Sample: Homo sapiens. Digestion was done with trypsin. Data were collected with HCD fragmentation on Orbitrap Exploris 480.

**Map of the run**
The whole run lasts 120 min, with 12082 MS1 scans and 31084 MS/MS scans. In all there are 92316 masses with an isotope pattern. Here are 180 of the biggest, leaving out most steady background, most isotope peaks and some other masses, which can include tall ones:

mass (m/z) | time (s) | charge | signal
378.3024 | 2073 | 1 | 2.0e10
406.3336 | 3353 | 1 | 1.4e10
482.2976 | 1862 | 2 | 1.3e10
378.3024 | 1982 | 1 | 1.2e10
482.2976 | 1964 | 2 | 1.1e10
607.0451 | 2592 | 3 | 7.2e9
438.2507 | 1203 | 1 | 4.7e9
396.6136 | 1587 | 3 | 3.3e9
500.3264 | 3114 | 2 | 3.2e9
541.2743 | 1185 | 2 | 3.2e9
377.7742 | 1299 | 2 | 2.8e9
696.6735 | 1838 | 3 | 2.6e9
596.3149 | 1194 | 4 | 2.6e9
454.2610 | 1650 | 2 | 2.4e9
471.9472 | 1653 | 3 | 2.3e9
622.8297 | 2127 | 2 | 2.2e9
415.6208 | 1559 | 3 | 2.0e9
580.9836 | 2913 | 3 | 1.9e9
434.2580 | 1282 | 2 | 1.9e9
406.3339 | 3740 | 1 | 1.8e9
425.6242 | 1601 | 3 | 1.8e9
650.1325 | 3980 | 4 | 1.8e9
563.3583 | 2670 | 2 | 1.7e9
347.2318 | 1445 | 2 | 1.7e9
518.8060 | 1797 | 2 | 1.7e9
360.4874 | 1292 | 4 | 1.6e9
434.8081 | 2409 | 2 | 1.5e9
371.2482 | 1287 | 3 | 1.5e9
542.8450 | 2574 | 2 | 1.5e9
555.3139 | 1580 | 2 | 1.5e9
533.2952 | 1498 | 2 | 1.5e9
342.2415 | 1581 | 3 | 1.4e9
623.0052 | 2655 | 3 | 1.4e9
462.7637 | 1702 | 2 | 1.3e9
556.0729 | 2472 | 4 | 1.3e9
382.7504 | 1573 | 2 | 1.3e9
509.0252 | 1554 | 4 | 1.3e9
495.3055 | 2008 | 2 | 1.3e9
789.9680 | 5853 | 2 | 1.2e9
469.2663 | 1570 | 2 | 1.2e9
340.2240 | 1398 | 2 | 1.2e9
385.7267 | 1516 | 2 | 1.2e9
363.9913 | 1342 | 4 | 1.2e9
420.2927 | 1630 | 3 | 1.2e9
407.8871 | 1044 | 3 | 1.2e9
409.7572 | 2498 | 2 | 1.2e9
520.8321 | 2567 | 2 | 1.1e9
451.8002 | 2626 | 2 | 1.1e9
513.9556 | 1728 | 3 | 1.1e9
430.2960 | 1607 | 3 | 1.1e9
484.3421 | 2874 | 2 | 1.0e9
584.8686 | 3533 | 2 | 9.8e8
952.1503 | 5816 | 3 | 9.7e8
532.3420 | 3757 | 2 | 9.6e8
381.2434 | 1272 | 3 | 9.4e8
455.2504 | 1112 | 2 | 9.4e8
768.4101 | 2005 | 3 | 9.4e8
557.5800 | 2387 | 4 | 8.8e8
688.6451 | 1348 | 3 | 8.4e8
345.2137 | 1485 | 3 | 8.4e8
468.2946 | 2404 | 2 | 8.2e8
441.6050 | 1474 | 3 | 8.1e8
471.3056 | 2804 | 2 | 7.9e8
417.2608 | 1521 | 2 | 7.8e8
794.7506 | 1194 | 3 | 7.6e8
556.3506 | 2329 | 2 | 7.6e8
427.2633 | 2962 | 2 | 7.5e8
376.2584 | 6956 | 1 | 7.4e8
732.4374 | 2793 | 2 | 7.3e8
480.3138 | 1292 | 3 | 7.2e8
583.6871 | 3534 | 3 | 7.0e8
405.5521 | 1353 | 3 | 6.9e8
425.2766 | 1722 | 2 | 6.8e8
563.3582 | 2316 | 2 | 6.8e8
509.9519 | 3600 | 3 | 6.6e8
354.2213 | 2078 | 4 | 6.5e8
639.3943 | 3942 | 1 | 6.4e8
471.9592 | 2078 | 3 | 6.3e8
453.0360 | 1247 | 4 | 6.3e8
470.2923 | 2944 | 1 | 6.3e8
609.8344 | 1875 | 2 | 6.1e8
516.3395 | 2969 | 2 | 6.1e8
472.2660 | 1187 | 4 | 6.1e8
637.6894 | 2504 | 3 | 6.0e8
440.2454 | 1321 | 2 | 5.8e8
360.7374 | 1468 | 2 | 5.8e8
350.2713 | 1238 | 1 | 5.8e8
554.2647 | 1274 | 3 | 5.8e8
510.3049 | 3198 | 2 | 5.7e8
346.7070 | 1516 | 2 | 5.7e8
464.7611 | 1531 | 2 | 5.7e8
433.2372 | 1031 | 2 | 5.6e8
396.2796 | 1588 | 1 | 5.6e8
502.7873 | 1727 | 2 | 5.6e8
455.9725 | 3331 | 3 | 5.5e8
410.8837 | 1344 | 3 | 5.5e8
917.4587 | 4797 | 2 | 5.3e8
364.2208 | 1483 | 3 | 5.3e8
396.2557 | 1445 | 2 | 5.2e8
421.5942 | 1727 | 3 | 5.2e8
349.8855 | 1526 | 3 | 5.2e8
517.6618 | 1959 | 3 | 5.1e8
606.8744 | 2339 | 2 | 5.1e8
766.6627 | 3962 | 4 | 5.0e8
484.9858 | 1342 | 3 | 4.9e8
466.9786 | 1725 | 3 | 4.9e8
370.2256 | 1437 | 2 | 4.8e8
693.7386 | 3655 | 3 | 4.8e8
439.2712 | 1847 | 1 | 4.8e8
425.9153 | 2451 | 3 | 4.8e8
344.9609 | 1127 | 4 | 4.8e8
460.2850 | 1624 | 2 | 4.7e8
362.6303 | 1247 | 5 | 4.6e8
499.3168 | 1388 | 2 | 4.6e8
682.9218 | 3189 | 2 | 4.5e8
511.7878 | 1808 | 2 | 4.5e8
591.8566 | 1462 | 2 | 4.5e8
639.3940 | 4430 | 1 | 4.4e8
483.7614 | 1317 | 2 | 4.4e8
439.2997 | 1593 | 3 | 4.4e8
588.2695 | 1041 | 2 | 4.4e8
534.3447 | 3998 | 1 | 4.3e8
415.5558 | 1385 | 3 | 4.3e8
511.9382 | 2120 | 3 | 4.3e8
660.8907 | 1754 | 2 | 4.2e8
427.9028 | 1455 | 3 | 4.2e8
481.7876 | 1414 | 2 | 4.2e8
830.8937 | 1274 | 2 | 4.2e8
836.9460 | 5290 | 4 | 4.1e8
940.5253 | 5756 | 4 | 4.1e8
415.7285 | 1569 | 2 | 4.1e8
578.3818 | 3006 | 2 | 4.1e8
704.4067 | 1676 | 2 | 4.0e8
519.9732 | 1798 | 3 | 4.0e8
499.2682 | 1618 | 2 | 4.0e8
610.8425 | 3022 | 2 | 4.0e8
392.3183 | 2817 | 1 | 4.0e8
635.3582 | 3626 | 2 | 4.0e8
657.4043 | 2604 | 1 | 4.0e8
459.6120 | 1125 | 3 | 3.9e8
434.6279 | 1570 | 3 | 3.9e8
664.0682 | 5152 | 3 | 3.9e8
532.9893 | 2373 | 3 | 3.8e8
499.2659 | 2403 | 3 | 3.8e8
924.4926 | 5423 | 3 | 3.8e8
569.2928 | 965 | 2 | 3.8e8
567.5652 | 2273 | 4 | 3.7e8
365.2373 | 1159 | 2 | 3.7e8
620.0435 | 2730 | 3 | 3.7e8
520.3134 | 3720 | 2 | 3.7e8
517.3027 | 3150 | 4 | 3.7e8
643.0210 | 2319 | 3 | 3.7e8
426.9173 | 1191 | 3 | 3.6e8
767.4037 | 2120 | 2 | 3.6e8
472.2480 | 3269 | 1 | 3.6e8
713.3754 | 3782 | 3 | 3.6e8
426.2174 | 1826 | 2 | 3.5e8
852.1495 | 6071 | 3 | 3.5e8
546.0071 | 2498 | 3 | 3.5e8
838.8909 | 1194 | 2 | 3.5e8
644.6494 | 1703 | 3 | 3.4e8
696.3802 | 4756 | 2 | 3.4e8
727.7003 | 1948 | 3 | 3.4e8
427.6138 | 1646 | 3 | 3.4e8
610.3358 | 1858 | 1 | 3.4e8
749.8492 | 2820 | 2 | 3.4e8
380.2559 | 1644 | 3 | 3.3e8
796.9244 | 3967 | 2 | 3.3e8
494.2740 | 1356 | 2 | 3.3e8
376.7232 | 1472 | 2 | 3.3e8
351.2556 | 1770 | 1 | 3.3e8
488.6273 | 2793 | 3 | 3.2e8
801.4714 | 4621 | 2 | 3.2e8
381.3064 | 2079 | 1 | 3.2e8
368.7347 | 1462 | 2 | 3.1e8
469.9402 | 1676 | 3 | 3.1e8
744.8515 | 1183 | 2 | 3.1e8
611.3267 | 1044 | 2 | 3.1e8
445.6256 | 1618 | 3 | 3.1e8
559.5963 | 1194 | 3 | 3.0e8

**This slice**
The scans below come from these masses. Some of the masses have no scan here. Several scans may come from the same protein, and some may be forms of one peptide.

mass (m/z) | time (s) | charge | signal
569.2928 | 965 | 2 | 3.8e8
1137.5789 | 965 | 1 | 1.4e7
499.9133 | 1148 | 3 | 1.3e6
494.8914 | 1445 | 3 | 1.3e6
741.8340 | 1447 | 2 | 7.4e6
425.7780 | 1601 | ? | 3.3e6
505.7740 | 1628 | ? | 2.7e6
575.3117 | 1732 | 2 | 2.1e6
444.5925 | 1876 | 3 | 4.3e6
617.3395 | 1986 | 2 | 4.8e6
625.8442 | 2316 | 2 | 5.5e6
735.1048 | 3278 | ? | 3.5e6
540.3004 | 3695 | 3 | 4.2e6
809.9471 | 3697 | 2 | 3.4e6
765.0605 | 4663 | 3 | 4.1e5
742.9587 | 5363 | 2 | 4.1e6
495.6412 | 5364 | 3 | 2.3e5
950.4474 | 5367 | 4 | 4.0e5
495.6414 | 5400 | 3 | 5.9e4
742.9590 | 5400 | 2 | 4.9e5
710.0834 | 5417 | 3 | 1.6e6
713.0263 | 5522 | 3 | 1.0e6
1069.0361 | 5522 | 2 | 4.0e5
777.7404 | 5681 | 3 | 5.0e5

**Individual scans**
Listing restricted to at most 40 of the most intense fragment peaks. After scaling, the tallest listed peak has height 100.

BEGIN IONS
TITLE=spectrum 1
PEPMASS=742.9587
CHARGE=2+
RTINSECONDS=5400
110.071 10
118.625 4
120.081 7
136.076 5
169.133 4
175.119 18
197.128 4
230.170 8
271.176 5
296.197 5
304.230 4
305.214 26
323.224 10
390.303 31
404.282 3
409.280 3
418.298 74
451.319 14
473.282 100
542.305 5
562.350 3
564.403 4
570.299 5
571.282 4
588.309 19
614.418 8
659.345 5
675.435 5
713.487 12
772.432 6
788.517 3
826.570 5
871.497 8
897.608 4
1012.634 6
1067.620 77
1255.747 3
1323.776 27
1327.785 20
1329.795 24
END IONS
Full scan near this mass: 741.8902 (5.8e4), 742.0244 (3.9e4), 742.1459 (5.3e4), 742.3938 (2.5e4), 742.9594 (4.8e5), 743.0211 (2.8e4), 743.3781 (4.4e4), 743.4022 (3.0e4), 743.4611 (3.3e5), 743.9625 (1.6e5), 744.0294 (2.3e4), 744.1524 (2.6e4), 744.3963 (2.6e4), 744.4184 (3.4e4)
Ions assigned:
175.119 y1
473.282 y4
588.309 y5
659.345 y6
772.432 y7
871.497 y8
1067.620 y10
418.298 b1
614.418 b3
713.487 b4
826.570 b5
897.608 b6
1012.634 b7
271.176 y2-NH3
571.282 y5-NH3
390.303 a1
169.133 int(PV-CO)
197.128 int(PV)
296.197 int(PVV)
409.280 int(PVVL)
305.214 intact tag
Top candidate: [TMTpro]-LPVVLAN[Deamidated]GQIR (confidence 0.99)
From: IgGFc-binding protein (FCGBP, Q9Y6R7)

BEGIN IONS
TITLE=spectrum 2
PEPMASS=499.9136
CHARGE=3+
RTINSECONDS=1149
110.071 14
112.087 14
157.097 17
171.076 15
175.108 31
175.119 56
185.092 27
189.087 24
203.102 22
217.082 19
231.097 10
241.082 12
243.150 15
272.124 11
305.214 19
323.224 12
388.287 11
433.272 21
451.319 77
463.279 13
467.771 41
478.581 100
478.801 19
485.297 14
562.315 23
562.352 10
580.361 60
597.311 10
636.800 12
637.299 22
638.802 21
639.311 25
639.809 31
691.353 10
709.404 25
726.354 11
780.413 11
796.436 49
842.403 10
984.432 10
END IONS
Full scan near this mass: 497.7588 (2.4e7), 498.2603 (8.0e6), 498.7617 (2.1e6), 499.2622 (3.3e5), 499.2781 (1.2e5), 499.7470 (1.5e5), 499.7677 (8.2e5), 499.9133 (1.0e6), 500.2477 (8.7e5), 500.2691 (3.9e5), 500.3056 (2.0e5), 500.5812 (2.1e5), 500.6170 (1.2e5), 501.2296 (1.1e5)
Ions assigned:
175.119 y1
433.272 b1
562.315 b2
691.353 b3
485.297 y4-CH4SO
478.581 p-CH4SO 3+
112.087 imm. R-NH3
305.214 intact tag
Top candidate: [TMTpro]-QEEEEAM[Oxidation]RR (confidence 0.45); or something else (confidence 0.55)
From: YTH domain-containing family protein 3 (YTHDF3, Q7Z739), if the peptide is right

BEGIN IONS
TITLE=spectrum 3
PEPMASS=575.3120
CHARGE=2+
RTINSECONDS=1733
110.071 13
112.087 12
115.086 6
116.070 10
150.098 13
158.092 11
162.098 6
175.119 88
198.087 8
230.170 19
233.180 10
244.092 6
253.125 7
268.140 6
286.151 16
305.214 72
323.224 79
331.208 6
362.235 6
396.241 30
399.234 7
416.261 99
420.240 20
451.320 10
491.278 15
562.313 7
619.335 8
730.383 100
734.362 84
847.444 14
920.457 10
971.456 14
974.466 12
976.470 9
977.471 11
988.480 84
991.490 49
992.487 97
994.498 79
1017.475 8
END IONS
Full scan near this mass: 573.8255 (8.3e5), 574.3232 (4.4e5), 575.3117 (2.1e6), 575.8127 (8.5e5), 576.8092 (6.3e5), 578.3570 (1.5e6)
Ions assigned:
175.119 y1
416.261 y3
730.383 y7
420.240 b1
491.278 b2
562.313 b3
619.335 b4
734.362 b5
847.444 b6
158.092 y1-NH3
286.151 y2-NH3
399.234 y3-NH3
244.092 int(AGD)
112.087 imm. R-NH3
305.214 intact tag
Top candidate: [TMTpro]-N[Deamidated]AAGDLQR (confidence 0.99)
From: IgGFc-binding protein (FCGBP, Q9Y6R7)

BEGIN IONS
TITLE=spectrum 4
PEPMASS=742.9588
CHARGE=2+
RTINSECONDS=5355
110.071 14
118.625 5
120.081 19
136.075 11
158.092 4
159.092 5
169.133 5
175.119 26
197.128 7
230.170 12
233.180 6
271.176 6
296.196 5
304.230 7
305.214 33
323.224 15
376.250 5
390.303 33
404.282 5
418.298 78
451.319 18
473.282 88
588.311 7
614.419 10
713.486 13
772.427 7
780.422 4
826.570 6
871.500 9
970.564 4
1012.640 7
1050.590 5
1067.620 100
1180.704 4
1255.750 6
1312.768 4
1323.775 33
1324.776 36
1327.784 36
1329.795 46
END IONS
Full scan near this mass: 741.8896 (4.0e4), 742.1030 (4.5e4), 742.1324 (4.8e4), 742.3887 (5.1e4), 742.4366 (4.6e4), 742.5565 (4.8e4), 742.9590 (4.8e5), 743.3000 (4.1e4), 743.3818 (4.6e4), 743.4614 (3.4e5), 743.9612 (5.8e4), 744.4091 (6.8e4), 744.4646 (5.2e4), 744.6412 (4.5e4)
Same precursor as scan 1. Shared peaks include that scan's b5, b7, y1, y4, y5, y7, y8 and y10.
Ions assigned:
175.119 y1
473.282 y4
588.311 y5
772.427 y7
871.500 y8
970.564 y9
1067.620 y10
418.298 b1
614.419 b3
713.486 b4
826.570 b5
1012.640 b7
158.092 y1-NH3
271.176 y2-NH3
1050.590 y10-NH3
390.303 a1
169.133 int(PV-CO)
197.128 int(PV)
296.196 int(PVV)
305.214 intact tag
Top candidate: [TMTpro]-LPVVLAN[Deamidated]GQIR (confidence 0.99)
From: IgGFc-binding protein (FCGBP, Q9Y6R7)

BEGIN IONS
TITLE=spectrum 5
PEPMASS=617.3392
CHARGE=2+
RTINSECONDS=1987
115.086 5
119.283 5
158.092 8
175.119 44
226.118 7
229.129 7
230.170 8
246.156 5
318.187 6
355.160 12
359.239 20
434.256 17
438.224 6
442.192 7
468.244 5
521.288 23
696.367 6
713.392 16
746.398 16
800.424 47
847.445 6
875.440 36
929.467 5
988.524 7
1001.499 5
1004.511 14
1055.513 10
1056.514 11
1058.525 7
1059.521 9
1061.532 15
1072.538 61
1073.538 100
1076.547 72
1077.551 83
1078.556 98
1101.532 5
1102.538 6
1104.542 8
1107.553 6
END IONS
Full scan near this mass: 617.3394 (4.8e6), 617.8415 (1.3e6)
Ions assigned:
175.119 y1
246.156 y2
359.239 y3
713.392 y6
800.424 y7
434.256 b1
521.288 b2
746.398 b4
875.440 b5
988.524 b6
158.092 y1-NH3
229.129 y2-NH3
696.367 y6-NH3
847.445 a5
355.160 int(PQE)
442.192 int(SPQE)
468.244 int(PQEI)
Top candidate: [TMTpro]-ESPQEIAR (confidence 0.99)
From: Sorbitol dehydrogenase (SORD, Q00796)

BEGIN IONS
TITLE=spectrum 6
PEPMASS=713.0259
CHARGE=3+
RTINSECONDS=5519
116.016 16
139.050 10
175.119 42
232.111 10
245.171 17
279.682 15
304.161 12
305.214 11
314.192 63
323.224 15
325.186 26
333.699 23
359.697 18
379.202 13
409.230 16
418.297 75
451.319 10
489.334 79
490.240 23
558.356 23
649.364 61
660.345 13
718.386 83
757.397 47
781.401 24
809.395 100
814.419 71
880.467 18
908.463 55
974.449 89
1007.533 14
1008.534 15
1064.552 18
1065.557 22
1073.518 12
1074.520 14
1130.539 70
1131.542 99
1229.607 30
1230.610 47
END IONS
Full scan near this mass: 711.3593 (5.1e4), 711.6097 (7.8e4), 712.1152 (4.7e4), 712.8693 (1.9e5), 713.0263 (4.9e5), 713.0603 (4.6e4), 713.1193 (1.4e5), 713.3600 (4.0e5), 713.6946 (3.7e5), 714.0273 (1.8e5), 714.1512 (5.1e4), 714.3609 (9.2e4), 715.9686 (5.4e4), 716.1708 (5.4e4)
Ions assigned:
175.119 y1
304.161 y2
490.240 y3
660.345 y5
757.397 y6
379.202 y6 2+
814.419 y7
974.449 y8
1073.518 y9
1130.539 y10
1229.607 y11
418.297 b1
489.334 b2
649.364 b3
809.395 b4
908.463 b5
1007.533 b6
1064.552 b7
781.401 a4
880.467 a5
325.186 int(GPGL)
305.214 intact tag
1008.534 b6 13C
1065.557 b7 13C
1074.520 y9 13C
Top candidate: [TMTpro]-LAC[Carbamidomethyl]C[Carbamidomethyl]VVGVC[Carbamidomethyl]GPGLWER (confidence 0.99)
From: Extracellular superoxide dismutase [Cu-Zn] (SOD3, P08294)

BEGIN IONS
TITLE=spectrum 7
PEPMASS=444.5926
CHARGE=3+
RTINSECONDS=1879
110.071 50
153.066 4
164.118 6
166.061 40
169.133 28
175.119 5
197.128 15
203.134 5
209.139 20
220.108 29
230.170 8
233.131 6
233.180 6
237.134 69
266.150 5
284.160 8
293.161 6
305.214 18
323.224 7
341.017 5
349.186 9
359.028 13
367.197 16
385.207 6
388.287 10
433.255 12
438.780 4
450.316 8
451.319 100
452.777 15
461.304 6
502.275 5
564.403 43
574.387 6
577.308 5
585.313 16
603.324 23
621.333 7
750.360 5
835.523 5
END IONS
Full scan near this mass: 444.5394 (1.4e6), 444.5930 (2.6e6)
Ions assigned:
451.319 y1
564.403 y2
237.134 b2
433.255 b4
621.333 b6
835.523 y5-CH4SO
502.275 b5-H2O
603.324 b6-H2O
750.360 b7-H2O
209.139 a2
169.133 int(PV-CO)
197.128 int(PV)
266.150 int(PVS-H2O)
284.160 int(PVS)
385.207 int(PVST)
110.071 imm. H
305.214 intact tag
Top candidate: VHPVSTM[Oxidation]IK[TMTpro] (confidence 0.99)
From: L-lactate dehydrogenase A chain (LDHA, P00338)

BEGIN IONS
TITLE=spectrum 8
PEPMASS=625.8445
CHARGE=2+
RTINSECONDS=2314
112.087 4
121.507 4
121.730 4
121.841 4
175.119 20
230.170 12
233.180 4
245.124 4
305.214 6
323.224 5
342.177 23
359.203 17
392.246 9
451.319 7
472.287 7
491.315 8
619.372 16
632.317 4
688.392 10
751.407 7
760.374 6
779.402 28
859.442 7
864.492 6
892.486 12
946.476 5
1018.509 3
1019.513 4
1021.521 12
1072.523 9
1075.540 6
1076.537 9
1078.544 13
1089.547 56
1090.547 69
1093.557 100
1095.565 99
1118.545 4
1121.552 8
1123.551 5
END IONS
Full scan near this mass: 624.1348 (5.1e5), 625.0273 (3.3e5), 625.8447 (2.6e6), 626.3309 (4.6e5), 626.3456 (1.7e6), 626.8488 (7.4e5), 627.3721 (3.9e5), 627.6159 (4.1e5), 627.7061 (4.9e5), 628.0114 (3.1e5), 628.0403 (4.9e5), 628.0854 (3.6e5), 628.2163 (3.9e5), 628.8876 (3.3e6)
Ions assigned:
175.119 y1
359.203 y3
472.287 y4
632.317 y5
760.374 y6
859.442 y7
392.246 b1
491.315 b2
619.372 b3
779.402 b4
892.486 b5
245.124 y2-NH3
342.177 y3-NH3
751.407 a4
864.492 a5
112.087 imm. R-NH3
305.214 intact tag
Top candidate: [TMTpro]-SVQC[Carbamidomethyl]LPSR (confidence 0.99)
From: Sushi repeat-containing protein SRPX2 (SRPX2, O60687)

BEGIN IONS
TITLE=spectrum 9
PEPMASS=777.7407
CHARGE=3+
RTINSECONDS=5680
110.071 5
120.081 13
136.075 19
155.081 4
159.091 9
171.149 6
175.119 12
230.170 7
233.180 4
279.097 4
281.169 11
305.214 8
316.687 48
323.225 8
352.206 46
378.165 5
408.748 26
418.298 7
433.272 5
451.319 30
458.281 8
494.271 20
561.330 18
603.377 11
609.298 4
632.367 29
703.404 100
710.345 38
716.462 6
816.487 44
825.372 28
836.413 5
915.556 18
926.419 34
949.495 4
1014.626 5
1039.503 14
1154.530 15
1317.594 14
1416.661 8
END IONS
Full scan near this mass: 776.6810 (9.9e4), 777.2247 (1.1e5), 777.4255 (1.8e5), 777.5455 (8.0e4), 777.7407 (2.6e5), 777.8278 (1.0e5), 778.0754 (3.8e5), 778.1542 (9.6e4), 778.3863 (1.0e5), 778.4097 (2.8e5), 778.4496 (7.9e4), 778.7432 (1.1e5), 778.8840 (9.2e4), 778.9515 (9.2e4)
Ions assigned:
175.119 y1
494.271 y4
609.298 y5
710.345 y6
825.372 y7
926.419 y8
1039.503 y9
1154.530 y10
1317.594 y11
1416.661 y12
433.272 b2
561.330 b3
632.367 b4
703.404 b5
816.487 b6
915.556 b7
1014.626 b8
279.097 int(YD)
378.165 int(VYD)
120.081 imm. F
136.075 imm. Y
305.214 intact tag
Top candidate: [TMTpro]-GAQAAIVVYDITN[Deamidated]TDTFAR (confidence 0.99)
From: Ras-related protein Rab-5C (RAB5C, P51148)

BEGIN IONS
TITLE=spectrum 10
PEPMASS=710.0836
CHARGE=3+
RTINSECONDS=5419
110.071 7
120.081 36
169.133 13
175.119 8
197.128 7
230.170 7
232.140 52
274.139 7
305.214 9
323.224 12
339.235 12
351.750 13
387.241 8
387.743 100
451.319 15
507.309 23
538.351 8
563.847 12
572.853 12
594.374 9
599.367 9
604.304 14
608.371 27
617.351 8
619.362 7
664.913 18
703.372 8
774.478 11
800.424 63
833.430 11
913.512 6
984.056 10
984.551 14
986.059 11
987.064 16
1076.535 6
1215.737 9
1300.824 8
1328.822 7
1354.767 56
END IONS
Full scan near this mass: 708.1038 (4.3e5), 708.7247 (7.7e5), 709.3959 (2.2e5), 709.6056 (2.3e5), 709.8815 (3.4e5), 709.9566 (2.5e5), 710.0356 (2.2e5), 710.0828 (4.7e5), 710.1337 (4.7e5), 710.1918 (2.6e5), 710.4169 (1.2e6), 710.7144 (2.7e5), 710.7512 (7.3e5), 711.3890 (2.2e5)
Ions assigned:
175.119 y1
232.140 y2
604.304 y6
703.372 y7
800.424 y8
913.512 y9
984.551 y10
1354.767 y14
774.478 b4
387.743 b4 2+
572.853 b8 2+
1215.737 b9
608.371 b9 2+
1328.822 b10
664.913 b10 2+
563.847 b8-H2O 2+
599.367 b9-H2O 2+
1300.824 a10
169.133 int(PV-CO)
197.128 int(PV)
305.214 intact tag
Top candidate: [TMTpro]-VRVN[Deamidated]GVLTALPVSVADGR (confidence 0.90)
From: IgGFc-binding protein (FCGBP, Q9Y6R7)

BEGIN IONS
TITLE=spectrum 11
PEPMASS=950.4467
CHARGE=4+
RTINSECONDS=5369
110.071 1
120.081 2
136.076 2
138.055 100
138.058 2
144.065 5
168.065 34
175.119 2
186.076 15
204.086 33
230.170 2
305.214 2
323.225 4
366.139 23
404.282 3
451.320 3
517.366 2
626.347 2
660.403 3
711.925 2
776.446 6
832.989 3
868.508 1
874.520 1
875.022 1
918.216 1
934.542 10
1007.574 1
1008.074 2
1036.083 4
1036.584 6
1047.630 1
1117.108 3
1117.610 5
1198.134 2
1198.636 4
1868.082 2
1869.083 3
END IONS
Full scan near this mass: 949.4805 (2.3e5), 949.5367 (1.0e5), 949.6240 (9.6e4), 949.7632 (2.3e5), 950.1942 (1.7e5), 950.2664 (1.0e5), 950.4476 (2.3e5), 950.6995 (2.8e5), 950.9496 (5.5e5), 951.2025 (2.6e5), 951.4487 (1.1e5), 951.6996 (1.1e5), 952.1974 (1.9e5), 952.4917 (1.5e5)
Ions assigned:
175.119 y1
404.282 b1
517.366 b2
138.055 oxonium HexNAc fragment
144.065 oxonium HexNAc fragment
168.065 oxonium HexNAc-2H2O
186.076 oxonium HexNAc-H2O
204.086 oxonium HexNAc
366.139 oxonium HexHexNAc
832.989 Y0 2+
934.542 Y1 2+
1007.574 Y1+Fuc 2+
1036.083 Y2 2+
1117.108 Y3 2+
1198.134 Y4 2+
1868.082 Y1
120.081 imm. F
305.214 intact tag
1008.074 Y1+Fuc 2+ 13C
1036.584 Y2 2+ 13C
1117.610 Y3 2+ 13C
1198.636 Y4 2+ 13C
1869.083 Y1 13C
Top candidate: [TMTpro]-VITVQVAN[Glycan:HexNAc5Hex6Fuc1]FTLR (confidence 0.90)
From: IgGFc-binding protein (FCGBP, Q9Y6R7)

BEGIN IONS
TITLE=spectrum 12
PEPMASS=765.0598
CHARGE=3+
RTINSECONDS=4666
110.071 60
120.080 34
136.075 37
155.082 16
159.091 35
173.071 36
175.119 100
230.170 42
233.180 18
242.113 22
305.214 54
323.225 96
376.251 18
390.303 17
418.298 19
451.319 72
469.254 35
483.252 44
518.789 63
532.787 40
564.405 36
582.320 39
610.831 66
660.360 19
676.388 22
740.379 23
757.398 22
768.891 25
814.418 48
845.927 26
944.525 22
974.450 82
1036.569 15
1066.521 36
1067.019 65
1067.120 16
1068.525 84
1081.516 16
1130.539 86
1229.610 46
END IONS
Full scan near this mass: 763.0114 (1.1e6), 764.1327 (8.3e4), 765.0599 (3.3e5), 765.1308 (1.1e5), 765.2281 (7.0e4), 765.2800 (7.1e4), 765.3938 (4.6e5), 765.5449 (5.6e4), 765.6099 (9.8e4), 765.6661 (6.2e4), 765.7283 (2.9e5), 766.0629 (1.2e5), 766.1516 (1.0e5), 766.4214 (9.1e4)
Compared with scan 6, the neutral mass is about 156.10 Da heavier. The peaks in common include that scan's y1, y6, y7, y8, y10 and y11.
Ions assigned:
175.119 y1
757.398 y6
814.418 y7
974.450 y8
1130.539 y10
1229.610 y11
323.225 b3 2+
483.252 b5 2+
532.787 b6 2+
582.320 b7 2+
610.831 b8 2+
660.360 b9 2+
740.379 b10 2+
768.891 b11 2+
845.927 b13 2+
155.082 int(GP)
159.091 imm. W
305.214 intact tag
Top candidate: [TMTpro]-RLAC[Carbamidomethyl]C[Carbamidomethyl]VVGVC[Carbamidomethyl]GPGLWER (confidence 0.99)
From: Extracellular superoxide dismutase [Cu-Zn] (SOD3, P08294)

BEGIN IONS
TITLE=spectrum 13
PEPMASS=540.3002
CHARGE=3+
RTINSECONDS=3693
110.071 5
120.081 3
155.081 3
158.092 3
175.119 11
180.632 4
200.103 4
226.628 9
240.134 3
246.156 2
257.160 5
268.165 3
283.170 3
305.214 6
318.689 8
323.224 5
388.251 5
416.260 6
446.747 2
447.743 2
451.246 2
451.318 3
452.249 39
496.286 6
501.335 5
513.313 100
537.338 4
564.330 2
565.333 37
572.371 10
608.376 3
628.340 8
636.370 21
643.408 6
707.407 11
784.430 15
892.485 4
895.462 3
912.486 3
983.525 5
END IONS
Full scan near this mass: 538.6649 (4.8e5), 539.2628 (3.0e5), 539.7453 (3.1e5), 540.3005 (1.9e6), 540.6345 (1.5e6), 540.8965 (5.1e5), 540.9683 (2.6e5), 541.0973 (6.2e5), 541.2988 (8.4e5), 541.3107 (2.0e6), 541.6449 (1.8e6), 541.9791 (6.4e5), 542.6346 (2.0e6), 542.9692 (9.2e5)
Ions assigned:
175.119 y1
246.156 y2
416.260 y4
513.313 y5
257.160 y5 2+
628.340 y6
784.430 y8
912.486 y9
983.525 y10
452.249 b1
565.333 b2
636.370 b3
707.407 b4
892.485 b6
158.092 y1-NH3
496.286 y5-NH3
895.462 y9-NH3
447.743 y9-H2O 2+
501.335 b2-CH4SO
572.371 b3-CH4SO
643.408 b4-CH4SO
537.338 a2
608.376 a3
155.081 int(PG)
200.103 int(AQ)
268.165 int(PGL)
305.214 intact tag
Top candidate: [TMTpro]-M[Oxidation]LAAQGVDPGLAR (confidence 0.99)
From: Thymidine phosphorylase (TYMP, P19971)

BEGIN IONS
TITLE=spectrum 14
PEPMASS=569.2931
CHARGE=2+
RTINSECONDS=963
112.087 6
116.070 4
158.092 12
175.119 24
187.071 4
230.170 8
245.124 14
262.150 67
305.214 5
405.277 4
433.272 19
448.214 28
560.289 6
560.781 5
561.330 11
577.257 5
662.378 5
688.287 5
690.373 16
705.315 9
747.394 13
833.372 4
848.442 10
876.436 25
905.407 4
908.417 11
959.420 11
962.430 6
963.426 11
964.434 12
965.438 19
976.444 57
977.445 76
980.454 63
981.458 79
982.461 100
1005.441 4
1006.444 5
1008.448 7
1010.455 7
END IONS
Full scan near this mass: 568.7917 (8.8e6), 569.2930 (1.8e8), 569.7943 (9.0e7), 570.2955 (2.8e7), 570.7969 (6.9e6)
Ions assigned:
175.119 y1
262.150 y2
448.214 y4
577.257 y5
705.315 y6
433.272 b1
561.330 b2
690.373 b3
747.394 b4
876.436 b5
158.092 y1-NH3
245.124 y2-NH3
688.287 y6-NH3
405.277 a1
662.378 a3
848.442 a5
560.289 p-H2O 2+
560.781 p-NH3 2+
112.087 imm. R-NH3
305.214 intact tag
Top candidate: [TMTpro]-QQEGESR (confidence 0.99)
From: L-lactate dehydrogenase A chain (LDHA, P00338) (or a close relative)

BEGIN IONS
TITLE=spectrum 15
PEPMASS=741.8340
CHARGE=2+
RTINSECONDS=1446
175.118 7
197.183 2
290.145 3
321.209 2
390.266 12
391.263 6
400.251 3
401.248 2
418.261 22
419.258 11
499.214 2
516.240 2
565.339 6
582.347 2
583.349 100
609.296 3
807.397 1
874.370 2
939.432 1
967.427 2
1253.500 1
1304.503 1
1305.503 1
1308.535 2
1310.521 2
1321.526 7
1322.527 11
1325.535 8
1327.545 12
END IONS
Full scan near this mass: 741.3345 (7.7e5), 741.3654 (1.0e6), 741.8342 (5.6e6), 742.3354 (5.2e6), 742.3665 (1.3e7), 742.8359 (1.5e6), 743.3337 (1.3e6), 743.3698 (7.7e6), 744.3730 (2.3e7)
Ions assigned:
175.118 y1
290.145 y2
516.240 y4
874.370 y7
609.296 b3
807.397 b5
967.427 b6
499.214 y4-NH3
939.432 a6
Top candidate: [TMTpro]-GSC[Carbamidomethyl]PTC[Carbamidomethyl]PEDR (confidence 0.90)
From: IgGFc-binding protein (FCGBP, Q9Y6R7)

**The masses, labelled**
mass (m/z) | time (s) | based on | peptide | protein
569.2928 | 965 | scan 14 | [TMTpro]-QQEGESR | LDHA (or a close relative)
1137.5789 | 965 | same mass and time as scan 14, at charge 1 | [TMTpro]-QQEGESR | LDHA (or a close relative)
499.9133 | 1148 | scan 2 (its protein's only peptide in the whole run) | [TMTpro]-QEEEEAM[Oxidation]RR (only a guess) | YTHDF3, if the peptide is right (rests on one peptide)
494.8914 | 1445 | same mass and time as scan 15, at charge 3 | [TMTpro]-GSC[Carbamidomethyl]PTC[Carbamidomethyl]PEDR | FCGBP
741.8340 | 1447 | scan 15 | [TMTpro]-GSC[Carbamidomethyl]PTC[Carbamidomethyl]PEDR | FCGBP
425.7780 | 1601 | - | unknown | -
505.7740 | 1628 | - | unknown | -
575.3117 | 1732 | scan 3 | [TMTpro]-N[Deamidated]AAGDLQR | FCGBP
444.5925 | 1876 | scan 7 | VHPVSTM[Oxidation]IK[TMTpro] | LDHA
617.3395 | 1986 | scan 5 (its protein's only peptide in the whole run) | [TMTpro]-ESPQEIAR | SORD (rests on one peptide)
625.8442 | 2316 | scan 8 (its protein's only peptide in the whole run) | [TMTpro]-SVQC[Carbamidomethyl]LPSR | SRPX2 (rests on one peptide)
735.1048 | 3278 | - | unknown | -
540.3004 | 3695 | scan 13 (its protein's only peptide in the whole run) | [TMTpro]-M[Oxidation]LAAQGVDPGLAR | TYMP (rests on one peptide)
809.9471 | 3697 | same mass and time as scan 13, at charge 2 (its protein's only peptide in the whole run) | [TMTpro]-M[Oxidation]LAAQGVDPGLAR | TYMP (rests on one peptide)
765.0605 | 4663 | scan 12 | [TMTpro]-RLAC[Carbamidomethyl]C[Carbamidomethyl]VVGVC[Carbamidomethyl]GPGLWER | SOD3
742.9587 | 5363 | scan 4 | [TMTpro]-LPVVLAN[Deamidated]GQIR | FCGBP
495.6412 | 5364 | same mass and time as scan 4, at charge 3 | [TMTpro]-LPVVLAN[Deamidated]GQIR | FCGBP
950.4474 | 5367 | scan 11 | [TMTpro]-VITVQVAN[Glycan:HexNAc5Hex6Fuc1]FTLR | FCGBP
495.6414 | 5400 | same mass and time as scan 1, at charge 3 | [TMTpro]-LPVVLAN[Deamidated]GQIR | FCGBP
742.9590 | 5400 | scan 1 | [TMTpro]-LPVVLAN[Deamidated]GQIR | FCGBP
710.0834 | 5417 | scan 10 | [TMTpro]-VRVN[Deamidated]GVLTALPVSVADGR | FCGBP
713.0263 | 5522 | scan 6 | [TMTpro]-LAC[Carbamidomethyl]C[Carbamidomethyl]VVGVC[Carbamidomethyl]GPGLWER | SOD3
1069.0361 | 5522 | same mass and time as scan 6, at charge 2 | [TMTpro]-LAC[Carbamidomethyl]C[Carbamidomethyl]VVGVC[Carbamidomethyl]GPGLWER | SOD3
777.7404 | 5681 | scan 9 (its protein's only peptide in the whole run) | [TMTpro]-GAQAAIVVYDITN[Deamidated]TDTFAR | RAB5C (rests on one peptide)

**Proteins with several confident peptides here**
- Scans 1, 3, 4, 10, 11 and 15: 5 peptides of IgGFc-binding protein (FCGBP, Q9Y6R7). These scans cover residues 1310-1321, 1338-1348, 1754-1771, 1859-1868 and 4902-4909 of its 5405 residues.
- Scans 6 and 12: 2 peptides of Extracellular superoxide dismutase [Cu-Zn] (SOD3, P08294). These scans cover residues 204-220 of its 240 residues.
- Scans 7 and 14: 2 peptides of L-lactate dehydrogenase A chain (LDHA, P00338). These scans cover residues 100-106 and 270-278 of its 332 residues. 1 of the peptides could also come from a close relative.